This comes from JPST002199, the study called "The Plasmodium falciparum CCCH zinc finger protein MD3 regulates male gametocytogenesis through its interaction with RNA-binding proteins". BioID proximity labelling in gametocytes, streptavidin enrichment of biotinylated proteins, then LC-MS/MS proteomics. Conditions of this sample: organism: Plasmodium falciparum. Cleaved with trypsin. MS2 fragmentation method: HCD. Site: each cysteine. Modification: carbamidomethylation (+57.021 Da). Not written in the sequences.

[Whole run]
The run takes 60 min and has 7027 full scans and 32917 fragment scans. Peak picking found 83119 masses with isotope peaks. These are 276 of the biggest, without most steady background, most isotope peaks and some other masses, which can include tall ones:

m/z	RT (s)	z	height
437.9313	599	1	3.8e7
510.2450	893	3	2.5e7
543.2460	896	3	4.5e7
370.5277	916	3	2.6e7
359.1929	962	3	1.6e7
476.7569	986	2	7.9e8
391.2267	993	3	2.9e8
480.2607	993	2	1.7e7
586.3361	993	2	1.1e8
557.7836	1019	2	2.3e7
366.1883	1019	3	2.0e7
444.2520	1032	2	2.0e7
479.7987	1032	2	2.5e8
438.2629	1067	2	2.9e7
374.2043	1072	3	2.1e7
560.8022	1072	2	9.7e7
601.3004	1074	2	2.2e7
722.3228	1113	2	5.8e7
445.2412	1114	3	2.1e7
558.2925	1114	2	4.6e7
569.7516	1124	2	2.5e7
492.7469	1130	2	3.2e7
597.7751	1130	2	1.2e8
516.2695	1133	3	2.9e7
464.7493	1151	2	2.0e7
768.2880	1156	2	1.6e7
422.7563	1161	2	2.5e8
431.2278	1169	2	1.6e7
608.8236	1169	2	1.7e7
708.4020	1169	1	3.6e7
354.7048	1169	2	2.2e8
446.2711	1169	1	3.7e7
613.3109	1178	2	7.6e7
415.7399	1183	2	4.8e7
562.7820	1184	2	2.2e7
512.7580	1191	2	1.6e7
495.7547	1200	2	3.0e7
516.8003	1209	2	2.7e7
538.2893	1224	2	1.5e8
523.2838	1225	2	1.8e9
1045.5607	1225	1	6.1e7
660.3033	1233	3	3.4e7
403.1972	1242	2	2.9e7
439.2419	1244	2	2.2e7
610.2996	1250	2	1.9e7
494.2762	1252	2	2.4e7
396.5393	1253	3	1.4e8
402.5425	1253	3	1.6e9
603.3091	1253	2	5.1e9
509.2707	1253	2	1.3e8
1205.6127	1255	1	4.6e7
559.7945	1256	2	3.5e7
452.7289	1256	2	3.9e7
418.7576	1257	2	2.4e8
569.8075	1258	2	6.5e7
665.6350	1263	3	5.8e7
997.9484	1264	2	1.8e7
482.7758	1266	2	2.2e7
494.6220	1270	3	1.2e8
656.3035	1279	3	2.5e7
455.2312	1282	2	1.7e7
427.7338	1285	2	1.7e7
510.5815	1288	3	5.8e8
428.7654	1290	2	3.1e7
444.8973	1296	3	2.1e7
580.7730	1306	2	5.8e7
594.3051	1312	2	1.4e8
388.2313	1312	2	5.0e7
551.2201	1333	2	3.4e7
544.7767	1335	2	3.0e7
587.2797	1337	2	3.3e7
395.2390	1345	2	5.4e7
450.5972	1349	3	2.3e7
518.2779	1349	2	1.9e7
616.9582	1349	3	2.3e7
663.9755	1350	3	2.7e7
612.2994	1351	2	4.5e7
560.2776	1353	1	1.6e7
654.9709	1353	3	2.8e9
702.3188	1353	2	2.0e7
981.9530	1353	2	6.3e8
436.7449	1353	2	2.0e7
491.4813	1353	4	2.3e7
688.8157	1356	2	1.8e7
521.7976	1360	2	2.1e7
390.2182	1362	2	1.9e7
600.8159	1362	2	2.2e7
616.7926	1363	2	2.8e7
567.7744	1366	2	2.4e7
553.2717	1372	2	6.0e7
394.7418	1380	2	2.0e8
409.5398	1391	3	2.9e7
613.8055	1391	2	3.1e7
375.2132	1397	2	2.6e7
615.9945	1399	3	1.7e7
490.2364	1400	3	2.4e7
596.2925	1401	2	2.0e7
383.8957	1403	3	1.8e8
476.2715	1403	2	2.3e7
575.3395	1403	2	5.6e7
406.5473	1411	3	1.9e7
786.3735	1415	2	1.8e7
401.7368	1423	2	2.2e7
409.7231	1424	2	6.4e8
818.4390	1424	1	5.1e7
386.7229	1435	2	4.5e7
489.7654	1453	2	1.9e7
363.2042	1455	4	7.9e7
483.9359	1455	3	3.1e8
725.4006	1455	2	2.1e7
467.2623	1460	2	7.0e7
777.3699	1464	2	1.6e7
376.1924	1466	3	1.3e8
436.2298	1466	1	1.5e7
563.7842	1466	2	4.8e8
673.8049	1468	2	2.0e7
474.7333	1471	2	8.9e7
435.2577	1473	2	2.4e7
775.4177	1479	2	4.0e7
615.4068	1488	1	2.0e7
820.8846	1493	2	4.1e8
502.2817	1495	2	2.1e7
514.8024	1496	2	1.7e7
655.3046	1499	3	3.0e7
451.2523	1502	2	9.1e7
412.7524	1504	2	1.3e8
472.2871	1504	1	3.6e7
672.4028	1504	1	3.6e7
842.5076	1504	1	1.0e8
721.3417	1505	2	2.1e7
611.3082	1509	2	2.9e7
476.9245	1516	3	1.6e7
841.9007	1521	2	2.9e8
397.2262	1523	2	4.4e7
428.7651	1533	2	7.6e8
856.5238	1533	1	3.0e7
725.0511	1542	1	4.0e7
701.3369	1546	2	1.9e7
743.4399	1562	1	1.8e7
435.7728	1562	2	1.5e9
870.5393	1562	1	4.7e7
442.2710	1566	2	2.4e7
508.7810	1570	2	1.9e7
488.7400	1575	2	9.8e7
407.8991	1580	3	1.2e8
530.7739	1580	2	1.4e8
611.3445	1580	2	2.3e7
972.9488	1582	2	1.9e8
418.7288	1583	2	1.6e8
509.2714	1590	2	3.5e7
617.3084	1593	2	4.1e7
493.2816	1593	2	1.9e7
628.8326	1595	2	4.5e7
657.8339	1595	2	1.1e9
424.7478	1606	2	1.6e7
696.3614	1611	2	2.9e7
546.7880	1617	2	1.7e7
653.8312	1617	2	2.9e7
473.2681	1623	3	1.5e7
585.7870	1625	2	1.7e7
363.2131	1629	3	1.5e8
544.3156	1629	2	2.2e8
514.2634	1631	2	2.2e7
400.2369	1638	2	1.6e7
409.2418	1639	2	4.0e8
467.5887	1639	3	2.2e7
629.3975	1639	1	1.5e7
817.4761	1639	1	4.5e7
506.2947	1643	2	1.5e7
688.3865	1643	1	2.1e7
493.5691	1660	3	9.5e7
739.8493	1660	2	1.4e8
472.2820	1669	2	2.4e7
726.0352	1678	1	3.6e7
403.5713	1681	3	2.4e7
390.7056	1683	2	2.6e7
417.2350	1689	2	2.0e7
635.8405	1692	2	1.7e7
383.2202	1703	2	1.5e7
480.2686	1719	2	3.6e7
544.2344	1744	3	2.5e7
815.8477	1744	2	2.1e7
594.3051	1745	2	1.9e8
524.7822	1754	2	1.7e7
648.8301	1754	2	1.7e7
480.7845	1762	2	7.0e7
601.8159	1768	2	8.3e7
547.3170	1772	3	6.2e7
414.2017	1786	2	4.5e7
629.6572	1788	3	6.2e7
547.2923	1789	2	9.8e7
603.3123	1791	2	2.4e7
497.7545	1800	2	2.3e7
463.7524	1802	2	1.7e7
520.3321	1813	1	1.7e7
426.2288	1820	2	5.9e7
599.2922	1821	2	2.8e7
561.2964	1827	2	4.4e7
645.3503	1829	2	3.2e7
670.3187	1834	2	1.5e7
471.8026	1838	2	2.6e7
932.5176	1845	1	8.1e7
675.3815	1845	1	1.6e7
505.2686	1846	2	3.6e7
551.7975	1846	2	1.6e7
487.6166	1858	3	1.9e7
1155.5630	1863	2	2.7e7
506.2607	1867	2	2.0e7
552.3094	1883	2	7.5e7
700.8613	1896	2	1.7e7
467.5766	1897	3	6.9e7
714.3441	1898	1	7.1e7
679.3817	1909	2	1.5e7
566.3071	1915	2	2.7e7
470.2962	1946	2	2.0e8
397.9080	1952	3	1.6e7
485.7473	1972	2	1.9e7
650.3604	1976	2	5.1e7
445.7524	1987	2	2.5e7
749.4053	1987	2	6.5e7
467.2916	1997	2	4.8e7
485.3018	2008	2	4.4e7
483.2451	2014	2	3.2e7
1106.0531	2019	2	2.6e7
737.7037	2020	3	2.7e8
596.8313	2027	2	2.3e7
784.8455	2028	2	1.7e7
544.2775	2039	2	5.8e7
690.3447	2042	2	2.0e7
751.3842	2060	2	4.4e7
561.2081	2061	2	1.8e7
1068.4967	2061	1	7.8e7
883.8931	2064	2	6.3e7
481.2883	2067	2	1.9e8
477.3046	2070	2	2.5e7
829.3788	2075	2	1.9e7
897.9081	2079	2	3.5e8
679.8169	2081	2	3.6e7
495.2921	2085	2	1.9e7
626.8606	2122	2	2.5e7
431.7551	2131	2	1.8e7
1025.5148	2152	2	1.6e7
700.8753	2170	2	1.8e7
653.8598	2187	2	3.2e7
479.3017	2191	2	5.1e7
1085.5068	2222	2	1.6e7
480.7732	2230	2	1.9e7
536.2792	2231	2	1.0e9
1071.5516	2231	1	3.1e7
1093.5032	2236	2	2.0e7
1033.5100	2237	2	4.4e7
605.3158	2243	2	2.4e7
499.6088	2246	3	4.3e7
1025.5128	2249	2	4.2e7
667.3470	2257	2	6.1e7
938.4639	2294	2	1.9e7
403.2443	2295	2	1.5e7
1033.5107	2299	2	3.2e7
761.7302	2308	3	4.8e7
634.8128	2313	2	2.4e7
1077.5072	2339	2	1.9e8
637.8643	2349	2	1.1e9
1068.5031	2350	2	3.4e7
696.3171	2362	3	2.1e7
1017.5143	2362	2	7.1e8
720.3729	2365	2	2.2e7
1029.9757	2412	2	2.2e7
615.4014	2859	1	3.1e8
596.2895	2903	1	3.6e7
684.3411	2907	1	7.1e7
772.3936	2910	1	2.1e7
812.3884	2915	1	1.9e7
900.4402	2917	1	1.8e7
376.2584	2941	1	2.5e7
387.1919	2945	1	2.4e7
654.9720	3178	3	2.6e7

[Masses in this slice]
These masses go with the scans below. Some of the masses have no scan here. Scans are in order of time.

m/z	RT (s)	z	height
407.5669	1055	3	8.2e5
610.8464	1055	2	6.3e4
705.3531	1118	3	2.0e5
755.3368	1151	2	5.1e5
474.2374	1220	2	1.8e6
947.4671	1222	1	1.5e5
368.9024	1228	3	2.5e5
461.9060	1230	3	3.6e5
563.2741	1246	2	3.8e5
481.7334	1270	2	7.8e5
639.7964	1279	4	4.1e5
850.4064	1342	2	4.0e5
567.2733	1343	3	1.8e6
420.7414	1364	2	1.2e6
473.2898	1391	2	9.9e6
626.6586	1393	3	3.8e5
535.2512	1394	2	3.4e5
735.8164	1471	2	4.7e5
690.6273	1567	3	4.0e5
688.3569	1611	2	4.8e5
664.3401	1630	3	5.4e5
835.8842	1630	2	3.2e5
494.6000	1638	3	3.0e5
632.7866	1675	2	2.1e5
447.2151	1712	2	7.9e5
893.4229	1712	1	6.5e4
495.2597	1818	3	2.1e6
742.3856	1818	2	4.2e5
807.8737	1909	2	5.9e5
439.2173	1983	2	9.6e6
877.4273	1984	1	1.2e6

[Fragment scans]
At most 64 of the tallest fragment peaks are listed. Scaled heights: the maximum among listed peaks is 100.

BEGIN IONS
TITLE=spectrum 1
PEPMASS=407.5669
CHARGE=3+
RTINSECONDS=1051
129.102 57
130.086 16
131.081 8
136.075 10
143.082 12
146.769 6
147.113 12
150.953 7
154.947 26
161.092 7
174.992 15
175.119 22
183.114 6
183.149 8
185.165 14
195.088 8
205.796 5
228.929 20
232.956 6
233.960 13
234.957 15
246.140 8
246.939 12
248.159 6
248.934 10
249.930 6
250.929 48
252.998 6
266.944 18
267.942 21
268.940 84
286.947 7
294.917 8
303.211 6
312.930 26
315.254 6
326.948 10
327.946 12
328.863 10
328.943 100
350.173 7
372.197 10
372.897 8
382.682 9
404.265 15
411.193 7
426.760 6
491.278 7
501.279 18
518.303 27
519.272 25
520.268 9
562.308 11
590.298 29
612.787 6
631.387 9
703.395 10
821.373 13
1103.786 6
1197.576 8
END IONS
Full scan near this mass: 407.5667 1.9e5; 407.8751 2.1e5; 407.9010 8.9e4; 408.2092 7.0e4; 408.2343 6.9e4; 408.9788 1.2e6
Hits:
1) NRTFALNTKR (prob. 0.99)
Annotation:
175.119 → y1
303.211 → y2
372.197 → b3
404.265 → y3
501.279 → y4-NH3
518.303 → y4
519.272 → b4
562.308 → a5
590.298 → b5
631.387 → y5
703.395 → b6

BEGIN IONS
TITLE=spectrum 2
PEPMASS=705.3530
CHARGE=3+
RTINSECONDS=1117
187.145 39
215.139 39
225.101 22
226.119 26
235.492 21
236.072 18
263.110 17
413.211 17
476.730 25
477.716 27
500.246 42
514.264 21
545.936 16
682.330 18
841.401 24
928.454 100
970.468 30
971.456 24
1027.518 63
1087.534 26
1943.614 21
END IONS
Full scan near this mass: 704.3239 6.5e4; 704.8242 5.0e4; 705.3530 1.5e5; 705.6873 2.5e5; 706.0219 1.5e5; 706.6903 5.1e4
Hits:
1) DKINNSNTTVVSNNISHEK (prob. 0.90)
Annotation:
226.119 → b2-H2O
413.211 → y3
500.246 → y4
514.264 → y9^2+
841.401 → y7
928.454 → y8
970.468 → b9-H2O
971.456 → b9-NH3
1027.518 → y9
1087.534 → b10

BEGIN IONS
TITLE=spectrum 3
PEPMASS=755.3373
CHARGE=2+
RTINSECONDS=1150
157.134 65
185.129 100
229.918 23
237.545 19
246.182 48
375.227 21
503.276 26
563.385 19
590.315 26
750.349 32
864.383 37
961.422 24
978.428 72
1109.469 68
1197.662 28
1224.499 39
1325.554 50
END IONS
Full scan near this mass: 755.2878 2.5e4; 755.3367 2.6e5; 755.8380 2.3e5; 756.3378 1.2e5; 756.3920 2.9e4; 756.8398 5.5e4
Hits:
1) IATDMNNCSGAEVK (prob. 0.99)
Annotation:
157.134 → a2
185.129 → b2
246.182 → y2
375.227 → y3
503.276 → y5
590.315 → y6
750.349 → y7
864.383 → y8
961.422 → y9-NH3
978.428 → y9
1109.469 → y10
1224.499 → y11
1325.554 → y12

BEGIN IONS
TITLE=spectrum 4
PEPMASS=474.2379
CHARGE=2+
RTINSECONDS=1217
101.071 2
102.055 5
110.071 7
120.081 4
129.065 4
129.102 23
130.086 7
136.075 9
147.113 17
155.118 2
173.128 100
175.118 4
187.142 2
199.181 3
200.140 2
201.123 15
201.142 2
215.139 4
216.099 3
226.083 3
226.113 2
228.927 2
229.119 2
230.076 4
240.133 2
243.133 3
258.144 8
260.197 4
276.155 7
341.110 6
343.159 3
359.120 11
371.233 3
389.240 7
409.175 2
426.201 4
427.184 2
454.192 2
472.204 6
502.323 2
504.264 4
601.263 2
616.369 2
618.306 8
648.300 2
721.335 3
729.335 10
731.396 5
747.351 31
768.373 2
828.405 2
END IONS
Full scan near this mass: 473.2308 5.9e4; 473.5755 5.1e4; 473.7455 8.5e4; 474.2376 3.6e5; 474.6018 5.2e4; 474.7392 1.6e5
Hits:
1) SLENDIEK (prob. 0.95)
Annotation:
102.055 → imm(E)
129.102 → y1-H2O
130.086 → y1-NH3
147.113 → y1
173.128 → a2
201.123 → b2
215.139 → int(LE-CO)
229.119 → int(DI)
230.076 → int(ND)
243.133 → int(LE)
258.144 → y2-H2O
276.155 → y2
341.110 → int(END-H2O)
343.159 → int(NDI)
359.120 → int(END)
371.233 → y3-H2O
389.240 → y3
426.201 → b4-H2O
427.184 → b4-NH3
472.204 → int(LEND)
504.264 → y4
618.306 → y5
729.335 → y6-H2O
747.351 → y6

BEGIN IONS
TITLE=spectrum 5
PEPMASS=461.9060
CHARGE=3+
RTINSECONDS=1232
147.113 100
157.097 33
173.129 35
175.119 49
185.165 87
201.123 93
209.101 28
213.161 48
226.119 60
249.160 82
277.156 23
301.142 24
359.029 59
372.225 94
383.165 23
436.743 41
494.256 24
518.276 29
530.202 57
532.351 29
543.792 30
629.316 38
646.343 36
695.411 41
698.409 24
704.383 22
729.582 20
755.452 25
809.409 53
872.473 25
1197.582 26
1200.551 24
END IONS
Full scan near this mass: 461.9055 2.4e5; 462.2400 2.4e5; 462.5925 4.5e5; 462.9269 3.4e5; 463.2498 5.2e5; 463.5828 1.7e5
Hits:
1) AHSSM(ox)VGVNLPQK (prob. 0.85)
Annotation:
147.113 → y1
209.101 → b2
372.225 → y3
383.165 → b4
530.202 → b5
698.409 → y6
755.452 → y7

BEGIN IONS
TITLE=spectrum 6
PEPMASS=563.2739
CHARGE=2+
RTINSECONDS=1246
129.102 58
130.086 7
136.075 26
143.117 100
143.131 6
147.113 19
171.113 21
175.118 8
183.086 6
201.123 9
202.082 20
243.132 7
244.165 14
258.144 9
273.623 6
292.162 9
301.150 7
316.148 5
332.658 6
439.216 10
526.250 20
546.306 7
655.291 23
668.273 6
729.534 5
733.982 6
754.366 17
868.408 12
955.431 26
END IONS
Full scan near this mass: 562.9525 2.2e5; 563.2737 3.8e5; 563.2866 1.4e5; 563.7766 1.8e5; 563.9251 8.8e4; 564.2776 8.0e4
Hits:
1) GISNVESYEK (prob. 0.99)
Annotation:
129.102 → y1-H2O
130.086 → y1-NH3
136.075 → imm(Y)
143.117 → a2
147.113 → y1
171.113 → b2
201.123 → int(IS)
202.082 → int(SN)
258.144 → b3
301.150 → int(SNV)
316.148 → int(VES)
439.216 → y3
526.250 → y4
655.291 → y5
754.366 → y6
868.408 → y7
955.431 → y8

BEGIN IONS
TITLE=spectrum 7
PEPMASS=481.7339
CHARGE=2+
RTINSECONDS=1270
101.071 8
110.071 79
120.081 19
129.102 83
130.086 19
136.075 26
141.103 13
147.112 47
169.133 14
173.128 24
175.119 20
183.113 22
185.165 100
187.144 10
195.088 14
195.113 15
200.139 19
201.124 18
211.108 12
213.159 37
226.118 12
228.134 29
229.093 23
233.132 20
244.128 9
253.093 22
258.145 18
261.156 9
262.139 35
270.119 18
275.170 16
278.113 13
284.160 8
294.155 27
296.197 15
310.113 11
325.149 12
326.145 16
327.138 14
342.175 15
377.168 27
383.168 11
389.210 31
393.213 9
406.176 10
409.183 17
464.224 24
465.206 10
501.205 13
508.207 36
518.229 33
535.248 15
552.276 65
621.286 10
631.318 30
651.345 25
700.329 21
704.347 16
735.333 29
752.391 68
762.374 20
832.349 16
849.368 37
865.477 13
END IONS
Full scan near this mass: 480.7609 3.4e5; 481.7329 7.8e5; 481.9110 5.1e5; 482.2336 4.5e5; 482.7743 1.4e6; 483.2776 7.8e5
Hits:
1) INNIMDDK (prob. 0.99)
Annotation:
129.102 → y1-H2O
130.086 → y1-NH3
147.112 → y1
200.139 → a2
211.108 → b2-NH3
228.134 → b2
244.128 → y2-H2O
262.139 → y2
325.149 → b3-NH3
342.175 → b3
377.168 → y3
508.207 → y4
621.286 → y5
735.333 → y6
832.349 → y7-NH3
849.368 → y7

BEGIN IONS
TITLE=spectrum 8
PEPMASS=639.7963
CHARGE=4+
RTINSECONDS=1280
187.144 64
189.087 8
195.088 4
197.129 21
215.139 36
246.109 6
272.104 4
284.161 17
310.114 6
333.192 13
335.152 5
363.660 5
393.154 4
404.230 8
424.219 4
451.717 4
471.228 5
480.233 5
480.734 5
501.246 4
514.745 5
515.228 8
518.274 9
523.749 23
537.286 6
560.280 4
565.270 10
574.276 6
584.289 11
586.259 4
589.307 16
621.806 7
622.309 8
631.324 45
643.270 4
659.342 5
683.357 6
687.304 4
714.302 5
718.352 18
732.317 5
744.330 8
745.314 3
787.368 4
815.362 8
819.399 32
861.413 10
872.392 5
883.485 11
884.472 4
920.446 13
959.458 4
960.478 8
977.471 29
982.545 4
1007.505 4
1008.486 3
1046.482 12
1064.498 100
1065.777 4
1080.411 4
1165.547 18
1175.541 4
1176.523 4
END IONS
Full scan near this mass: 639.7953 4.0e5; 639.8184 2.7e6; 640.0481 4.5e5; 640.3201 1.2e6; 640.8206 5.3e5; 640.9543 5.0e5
Hits:
1) RQDDATGAGQDSENEVSLVSGHQR (prob. 0.90)
Annotation:
335.152 → b6-H2O^2+
363.660 → b7-H2O^2+
480.233 → y4-NH3
515.228 → b4
584.289 → y5
586.259 → b5
683.357 → y6
687.304 → b6
714.302 → b14-H2O^2+
744.330 → b7
787.368 → a8
815.362 → b8
872.392 → b9
883.485 → y8
982.545 → y9

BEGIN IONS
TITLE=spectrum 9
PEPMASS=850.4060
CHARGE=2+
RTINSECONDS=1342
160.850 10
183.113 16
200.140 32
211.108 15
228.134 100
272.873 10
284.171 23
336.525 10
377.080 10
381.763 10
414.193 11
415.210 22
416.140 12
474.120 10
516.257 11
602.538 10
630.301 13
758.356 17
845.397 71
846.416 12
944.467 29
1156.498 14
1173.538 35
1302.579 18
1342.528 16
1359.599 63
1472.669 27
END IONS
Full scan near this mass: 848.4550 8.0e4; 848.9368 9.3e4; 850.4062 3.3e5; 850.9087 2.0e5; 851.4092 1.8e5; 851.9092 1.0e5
Hits:
1) INLGENDVSQNTMHK (prob. 0.99)
Annotation:
200.140 → a2
211.108 → b2-NH3
228.134 → b2
284.171 → y2
414.193 → y7-H2O^2+
415.210 → y3
416.140 → int(GEND)
516.257 → y4
630.301 → y5
758.356 → y6
845.397 → y7
944.467 → y8
1156.498 → y10-NH3
1173.538 → y10
1302.579 → y11
1359.599 → y12
1472.669 → y13

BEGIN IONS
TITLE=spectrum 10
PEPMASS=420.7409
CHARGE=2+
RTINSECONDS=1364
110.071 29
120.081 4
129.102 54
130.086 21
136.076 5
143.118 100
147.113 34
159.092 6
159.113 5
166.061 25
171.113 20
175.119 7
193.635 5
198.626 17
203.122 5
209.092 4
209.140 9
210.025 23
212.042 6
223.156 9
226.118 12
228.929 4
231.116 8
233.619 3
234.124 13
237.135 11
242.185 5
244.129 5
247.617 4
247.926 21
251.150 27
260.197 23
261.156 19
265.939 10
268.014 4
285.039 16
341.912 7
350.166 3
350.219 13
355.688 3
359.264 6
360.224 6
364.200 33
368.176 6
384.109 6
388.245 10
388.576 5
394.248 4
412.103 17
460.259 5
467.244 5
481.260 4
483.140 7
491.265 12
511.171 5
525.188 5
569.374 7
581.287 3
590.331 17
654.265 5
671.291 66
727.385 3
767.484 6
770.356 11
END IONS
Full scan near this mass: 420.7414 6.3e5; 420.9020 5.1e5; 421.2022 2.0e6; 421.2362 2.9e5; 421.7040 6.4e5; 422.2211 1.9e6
Hits:
1) IHVMVNK (prob. 0.99)
Annotation:
110.071 → imm(H)
129.102 → y1-H2O
130.086 → y1-NH3
147.113 → y1
223.156 → a2
244.129 → y2-NH3
251.150 → b2
261.156 → y2
350.219 → b3
355.688 → y6-NH3^2+
360.224 → y3
364.200 → y6^2+
368.176 → int(HVM)
467.244 → int(HVMV)
481.260 → b4
491.265 → y4
590.331 → y5
727.385 → y6

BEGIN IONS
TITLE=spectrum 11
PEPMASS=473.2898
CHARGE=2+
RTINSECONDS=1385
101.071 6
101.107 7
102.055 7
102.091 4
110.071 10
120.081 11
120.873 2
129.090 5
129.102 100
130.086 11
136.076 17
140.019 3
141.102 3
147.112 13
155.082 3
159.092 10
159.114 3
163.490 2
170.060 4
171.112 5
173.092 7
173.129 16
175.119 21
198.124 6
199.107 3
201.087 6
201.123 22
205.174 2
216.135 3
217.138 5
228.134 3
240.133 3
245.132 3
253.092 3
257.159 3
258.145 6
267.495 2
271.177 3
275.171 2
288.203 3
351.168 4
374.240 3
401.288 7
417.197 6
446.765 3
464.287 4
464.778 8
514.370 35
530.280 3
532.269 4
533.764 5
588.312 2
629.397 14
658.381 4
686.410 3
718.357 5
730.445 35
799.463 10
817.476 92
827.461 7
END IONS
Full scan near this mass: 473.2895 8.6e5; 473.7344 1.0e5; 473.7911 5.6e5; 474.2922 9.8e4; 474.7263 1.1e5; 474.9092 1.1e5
Hits:
1) KSTDLLIR (prob. 0.99)
Annotation:
101.107 → a1
175.119 → y1
198.124 → b2-H2O
199.107 → b2-NH3
216.135 → b2
271.177 → y2-NH3
288.203 → y2
401.288 → y3
417.197 → int(STDL)
464.287 → parent-H2O^2+
464.778 → parent-NH3^2+
514.370 → y4
629.397 → y5
658.381 → b6
730.445 → y6
799.463 → y7-H2O
817.476 → y7

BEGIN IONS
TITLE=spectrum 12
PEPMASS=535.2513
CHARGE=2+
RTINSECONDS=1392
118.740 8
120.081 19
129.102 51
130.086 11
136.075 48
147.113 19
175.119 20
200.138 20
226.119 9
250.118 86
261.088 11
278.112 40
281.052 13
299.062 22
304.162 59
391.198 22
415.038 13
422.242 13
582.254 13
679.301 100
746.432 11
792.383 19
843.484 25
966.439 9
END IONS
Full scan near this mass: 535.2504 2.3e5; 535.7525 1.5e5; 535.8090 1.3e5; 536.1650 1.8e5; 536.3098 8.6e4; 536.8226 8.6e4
Hits:
1) NYIPYDER (prob. 0.99)
Annotation:
136.075 → imm(Y)
175.119 → y1
250.118 → a2
261.088 → b2-NH3
278.112 → b2
304.162 → y2
391.198 → b3
582.254 → y4
679.301 → y5
792.383 → y6

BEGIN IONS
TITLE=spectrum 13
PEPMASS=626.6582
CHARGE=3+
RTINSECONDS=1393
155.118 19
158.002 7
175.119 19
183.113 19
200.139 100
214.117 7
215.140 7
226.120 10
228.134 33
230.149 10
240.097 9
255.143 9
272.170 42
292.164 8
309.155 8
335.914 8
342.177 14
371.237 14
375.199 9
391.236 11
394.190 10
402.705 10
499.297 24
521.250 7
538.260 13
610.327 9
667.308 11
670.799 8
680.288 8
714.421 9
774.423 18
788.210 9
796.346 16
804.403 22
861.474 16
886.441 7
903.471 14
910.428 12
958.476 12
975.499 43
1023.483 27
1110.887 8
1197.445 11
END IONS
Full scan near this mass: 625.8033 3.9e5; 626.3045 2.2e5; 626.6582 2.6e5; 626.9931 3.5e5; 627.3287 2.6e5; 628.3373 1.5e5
Hits:
1) KYVNQNGVNSFQQVPR (prob. 0.99)
Annotation:
175.119 → y1
214.117 → int(VN)
255.143 → y2-NH3
272.170 → y2
292.164 → b2
371.237 → y3
391.236 → b3
394.190 → b7-NH3^2+
402.705 → b7^2+
499.297 → y4
610.327 → y5-NH3
774.423 → y6
804.403 → b7
861.474 → y7
886.441 → b8-NH3
903.471 → b8
958.476 → y8-NH3
975.499 → y8
Looks chimeric with: NINIEEYNNK/2 at m/z 625.80, with b2 228.134, b3 342.177, y3 375.199, y4 538.260, y6 796.346

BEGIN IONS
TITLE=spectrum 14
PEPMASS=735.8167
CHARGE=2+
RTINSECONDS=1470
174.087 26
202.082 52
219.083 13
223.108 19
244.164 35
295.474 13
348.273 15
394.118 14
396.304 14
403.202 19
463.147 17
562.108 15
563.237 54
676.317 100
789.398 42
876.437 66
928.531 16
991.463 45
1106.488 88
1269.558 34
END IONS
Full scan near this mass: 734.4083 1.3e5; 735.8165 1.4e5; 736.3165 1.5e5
Hits:
1) NSYDDSILCNNR (prob. 0.99)
Annotation:
174.087 → a2
202.082 → b2
403.202 → y3
463.147 → b4-NH3
563.237 → y4
676.317 → y5
789.398 → y6
876.437 → y7
991.463 → y8
1106.488 → y9
1269.558 → y10

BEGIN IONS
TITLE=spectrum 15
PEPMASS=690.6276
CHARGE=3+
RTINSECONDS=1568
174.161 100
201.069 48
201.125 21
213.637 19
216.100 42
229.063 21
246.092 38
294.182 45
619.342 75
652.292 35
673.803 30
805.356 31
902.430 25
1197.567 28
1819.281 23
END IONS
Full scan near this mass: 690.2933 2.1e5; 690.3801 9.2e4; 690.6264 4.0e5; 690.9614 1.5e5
Hits:
1) MNTNFDSNNEHLNDEFK with an M+1 precursor (prob. 0.90)
Annotation:
229.063 → b2-NH3
246.092 → b2
294.182 → y2
652.292 → y5
673.803 → y11^2+
902.430 → y7

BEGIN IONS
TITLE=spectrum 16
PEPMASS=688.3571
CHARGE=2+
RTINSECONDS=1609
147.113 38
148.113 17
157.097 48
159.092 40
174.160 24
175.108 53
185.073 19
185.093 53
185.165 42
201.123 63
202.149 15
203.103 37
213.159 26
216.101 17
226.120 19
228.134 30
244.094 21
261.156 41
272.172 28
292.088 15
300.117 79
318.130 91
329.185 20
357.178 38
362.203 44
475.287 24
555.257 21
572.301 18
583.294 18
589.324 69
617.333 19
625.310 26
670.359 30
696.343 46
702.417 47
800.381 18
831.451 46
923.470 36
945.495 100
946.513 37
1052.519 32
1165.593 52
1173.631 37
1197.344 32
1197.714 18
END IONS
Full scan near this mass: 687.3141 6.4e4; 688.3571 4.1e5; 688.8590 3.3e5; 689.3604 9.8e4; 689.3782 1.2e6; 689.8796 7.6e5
Hits:
1) TTDINEINLTNK (prob. 0.99)
Annotation:
147.113 → y1
175.108 → a2
185.093 → b2-H2O
203.103 → b2
228.134 → int(IN)
244.094 → int(NE)
261.156 → y2
300.117 → b3-H2O
318.130 → b3
329.185 → int(NLT)
357.178 → int(INE)
362.203 → y3
475.287 → y4
572.301 → y5-NH3
589.324 → y5
702.417 → y6
831.451 → y7
945.495 → y8
1173.631 → y10

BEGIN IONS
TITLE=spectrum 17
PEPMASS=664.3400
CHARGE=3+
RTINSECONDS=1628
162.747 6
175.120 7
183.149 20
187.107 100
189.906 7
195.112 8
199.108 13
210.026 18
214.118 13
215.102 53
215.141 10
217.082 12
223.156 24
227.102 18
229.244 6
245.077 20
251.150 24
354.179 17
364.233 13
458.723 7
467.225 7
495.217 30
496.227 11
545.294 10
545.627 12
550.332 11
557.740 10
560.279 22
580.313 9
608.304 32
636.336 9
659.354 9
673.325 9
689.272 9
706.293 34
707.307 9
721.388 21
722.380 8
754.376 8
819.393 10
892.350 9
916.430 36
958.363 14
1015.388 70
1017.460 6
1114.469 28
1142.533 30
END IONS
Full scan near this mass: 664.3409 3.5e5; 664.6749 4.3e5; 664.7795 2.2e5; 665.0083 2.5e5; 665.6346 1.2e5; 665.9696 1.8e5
Hits:
1) DEIHIIKPEPINTDNDK (prob. 0.99)
Annotation:
217.082 → a2
245.077 → b2
364.233 → int(IHI)
458.723 → y8^2+
467.225 → a4
495.217 → b4
580.313 → a5
608.304 → b5
689.272 → y6-NH3
706.293 → y6
721.388 → b6
819.393 → y7
916.430 → y8
1142.533 → y10

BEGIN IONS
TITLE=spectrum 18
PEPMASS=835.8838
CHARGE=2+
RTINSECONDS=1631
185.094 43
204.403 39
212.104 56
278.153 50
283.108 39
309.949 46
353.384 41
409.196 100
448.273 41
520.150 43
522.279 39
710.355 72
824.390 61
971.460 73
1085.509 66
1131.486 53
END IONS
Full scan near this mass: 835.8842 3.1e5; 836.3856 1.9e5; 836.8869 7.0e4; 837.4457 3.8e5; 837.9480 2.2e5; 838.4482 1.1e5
Hits:
1) QTNNQNFNSTIMMK (prob. 0.99)
Annotation:
212.104 → b2-H2O
278.153 → y2
409.196 → y3
522.279 → y4
710.355 → y6
824.390 → y7
971.460 → y8
1085.509 → y9
1131.486 → b10-H2O

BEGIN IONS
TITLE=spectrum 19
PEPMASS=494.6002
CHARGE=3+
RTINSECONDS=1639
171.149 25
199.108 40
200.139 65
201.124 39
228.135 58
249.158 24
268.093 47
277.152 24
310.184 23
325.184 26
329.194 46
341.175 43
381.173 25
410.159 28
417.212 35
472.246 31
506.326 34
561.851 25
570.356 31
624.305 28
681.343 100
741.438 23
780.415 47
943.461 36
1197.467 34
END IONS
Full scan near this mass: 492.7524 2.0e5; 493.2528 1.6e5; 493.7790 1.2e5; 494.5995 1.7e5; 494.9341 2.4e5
Hits:
1) TPNILYVGPHQSR (prob. 0.90)
Annotation:
199.108 → b2
325.184 → int(PNI)
341.175 → y6^2+
417.212 → int(YVGP)
472.246 → y8^2+
681.343 → y6
780.415 → y7
943.461 → y8

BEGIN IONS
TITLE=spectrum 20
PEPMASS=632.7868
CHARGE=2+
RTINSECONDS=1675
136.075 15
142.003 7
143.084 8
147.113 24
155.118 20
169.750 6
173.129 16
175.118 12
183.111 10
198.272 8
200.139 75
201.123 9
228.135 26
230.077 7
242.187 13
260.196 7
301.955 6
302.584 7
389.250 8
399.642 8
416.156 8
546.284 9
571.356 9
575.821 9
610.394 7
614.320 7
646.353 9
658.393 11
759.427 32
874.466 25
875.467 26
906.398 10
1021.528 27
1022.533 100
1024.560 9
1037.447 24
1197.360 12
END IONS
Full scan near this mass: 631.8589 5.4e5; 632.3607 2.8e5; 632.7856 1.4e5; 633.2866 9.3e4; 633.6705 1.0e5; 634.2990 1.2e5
Hits:
1) NIMDNMGNDIK (prob. 0.90)
Annotation:
147.113 → y1
200.139 → a2
228.135 → b2
242.187 → y2-H2O
260.196 → y2
546.284 → y5
906.398 → y8
1037.447 → y9

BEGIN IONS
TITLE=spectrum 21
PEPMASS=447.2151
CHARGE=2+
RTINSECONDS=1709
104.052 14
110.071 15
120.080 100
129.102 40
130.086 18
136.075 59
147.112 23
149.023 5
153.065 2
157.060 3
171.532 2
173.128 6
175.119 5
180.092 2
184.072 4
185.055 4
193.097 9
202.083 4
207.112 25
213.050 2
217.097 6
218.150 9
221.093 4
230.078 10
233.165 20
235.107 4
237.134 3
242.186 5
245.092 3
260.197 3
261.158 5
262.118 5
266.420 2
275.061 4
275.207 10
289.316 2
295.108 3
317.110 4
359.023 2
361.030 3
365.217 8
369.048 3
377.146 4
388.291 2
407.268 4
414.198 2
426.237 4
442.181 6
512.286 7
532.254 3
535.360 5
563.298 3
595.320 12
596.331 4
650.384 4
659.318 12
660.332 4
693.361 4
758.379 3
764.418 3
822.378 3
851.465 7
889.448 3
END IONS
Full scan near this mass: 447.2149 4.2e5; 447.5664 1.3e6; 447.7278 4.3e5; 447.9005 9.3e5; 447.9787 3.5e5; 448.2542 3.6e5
Hits:
1) AYM(ox)FFAK (prob. 0.99)
Annotation:
104.052 → imm(M)
120.080 → imm(F)
129.102 → y1-H2O
130.086 → y1-NH3
136.075 → imm(Y)
147.112 → y1
207.112 → a2
217.097 → b2-H2O
218.150 → y2
235.107 → b2
295.108 → int(M(ox)F)
365.217 → y3
442.181 → int(M(ox)FF)
512.286 → y4
595.320 → y5-CH4SO
659.318 → y5
822.378 → y6

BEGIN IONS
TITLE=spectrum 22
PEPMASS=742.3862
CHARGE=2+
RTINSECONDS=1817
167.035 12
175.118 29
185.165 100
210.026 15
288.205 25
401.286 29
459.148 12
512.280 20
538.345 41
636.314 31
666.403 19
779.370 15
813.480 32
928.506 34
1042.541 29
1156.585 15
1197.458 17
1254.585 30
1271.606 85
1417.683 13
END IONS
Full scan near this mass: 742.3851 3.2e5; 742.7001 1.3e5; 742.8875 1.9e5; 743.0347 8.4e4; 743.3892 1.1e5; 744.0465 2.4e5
Hits:
1) VIDNNDFQHILR (prob. 0.99)
Annotation:
175.118 → y1
185.165 → a2
288.205 → y2
401.286 → y3
459.148 → int(DNND)
538.345 → y4
636.314 → y10^2+
666.403 → y5
928.506 → y7
1042.541 → y8
1156.585 → y9
1254.585 → y10-NH3
1271.606 → y10

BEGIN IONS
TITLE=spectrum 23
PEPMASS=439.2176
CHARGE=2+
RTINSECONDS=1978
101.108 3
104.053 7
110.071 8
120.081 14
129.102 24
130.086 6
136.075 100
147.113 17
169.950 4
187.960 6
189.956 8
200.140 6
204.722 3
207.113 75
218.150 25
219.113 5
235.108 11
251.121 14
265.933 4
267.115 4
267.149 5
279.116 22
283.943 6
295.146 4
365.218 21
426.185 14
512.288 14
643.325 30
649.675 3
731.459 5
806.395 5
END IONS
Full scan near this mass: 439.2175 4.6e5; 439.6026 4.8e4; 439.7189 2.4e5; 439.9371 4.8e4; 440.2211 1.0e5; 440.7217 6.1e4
Compared with scan 21, this peptide measures about 16.00 Da lighter. The peaks in common include scan 21's b2, y1, y2, y3 and y4. Shifted by that mass: scan 21's y5 to 643.325, y6 to 806.395.
Hits:
1) AYMFFAK (prob. 0.99)
Annotation:
101.108 → imm(K)
104.053 → imm(M)
120.081 → imm(F)
129.102 → y1-H2O
130.086 → y1-NH3
136.075 → imm(Y)
147.113 → y1
200.140 → y2-H2O
207.113 → a2
218.150 → y2
219.113 → int(FA)
235.108 → b2
251.121 → int(MF-CO)
267.149 → int(FF-CO)
279.116 → int(MF)
295.146 → int(FF)
365.218 → y3
426.185 → int(MFF)
512.288 → y4
643.325 → y5
806.395 → y6

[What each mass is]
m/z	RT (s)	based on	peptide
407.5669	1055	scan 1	NRTFALNTKR
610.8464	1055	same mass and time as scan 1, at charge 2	NRTFALNTKR
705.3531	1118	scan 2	DKINNSNTTVVSNNISHEK
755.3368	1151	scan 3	IATDMNNCSGAEVK
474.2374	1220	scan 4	SLENDIEK
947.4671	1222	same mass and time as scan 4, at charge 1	SLENDIEK
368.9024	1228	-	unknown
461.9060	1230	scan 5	AHSSM(ox)VGVNLPQK
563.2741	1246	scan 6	GISNVESYEK
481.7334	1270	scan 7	INNIMDDK
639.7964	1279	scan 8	RQDDATGAGQDSENEVSLVSGHQR
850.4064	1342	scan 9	INLGENDVSQNTMHK
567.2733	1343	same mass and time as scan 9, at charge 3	INLGENDVSQNTMHK
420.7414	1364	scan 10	IHVMVNK
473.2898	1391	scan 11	KSTDLLIR
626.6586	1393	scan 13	KYVNQNGVNSFQQVPR
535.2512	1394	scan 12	NYIPYDER
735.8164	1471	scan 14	NSYDDSILCNNR
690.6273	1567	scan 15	MNTNFDSNNEHLNDEFK with an M+1 precursor
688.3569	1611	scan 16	TTDINEINLTNK
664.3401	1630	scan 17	DEIHIIKPEPINTDNDK
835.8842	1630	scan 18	QTNNQNFNSTIMMK
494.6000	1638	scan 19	TPNILYVGPHQSR
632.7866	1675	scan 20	NIMDNMGNDIK
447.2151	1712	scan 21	AYM(ox)FFAK
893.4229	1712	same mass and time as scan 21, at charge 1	AYM(ox)FFAK
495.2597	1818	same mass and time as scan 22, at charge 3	VIDNNDFQHILR
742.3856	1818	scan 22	VIDNNDFQHILR
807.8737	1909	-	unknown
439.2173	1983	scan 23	AYMFFAK
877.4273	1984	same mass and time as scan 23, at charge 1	AYMFFAK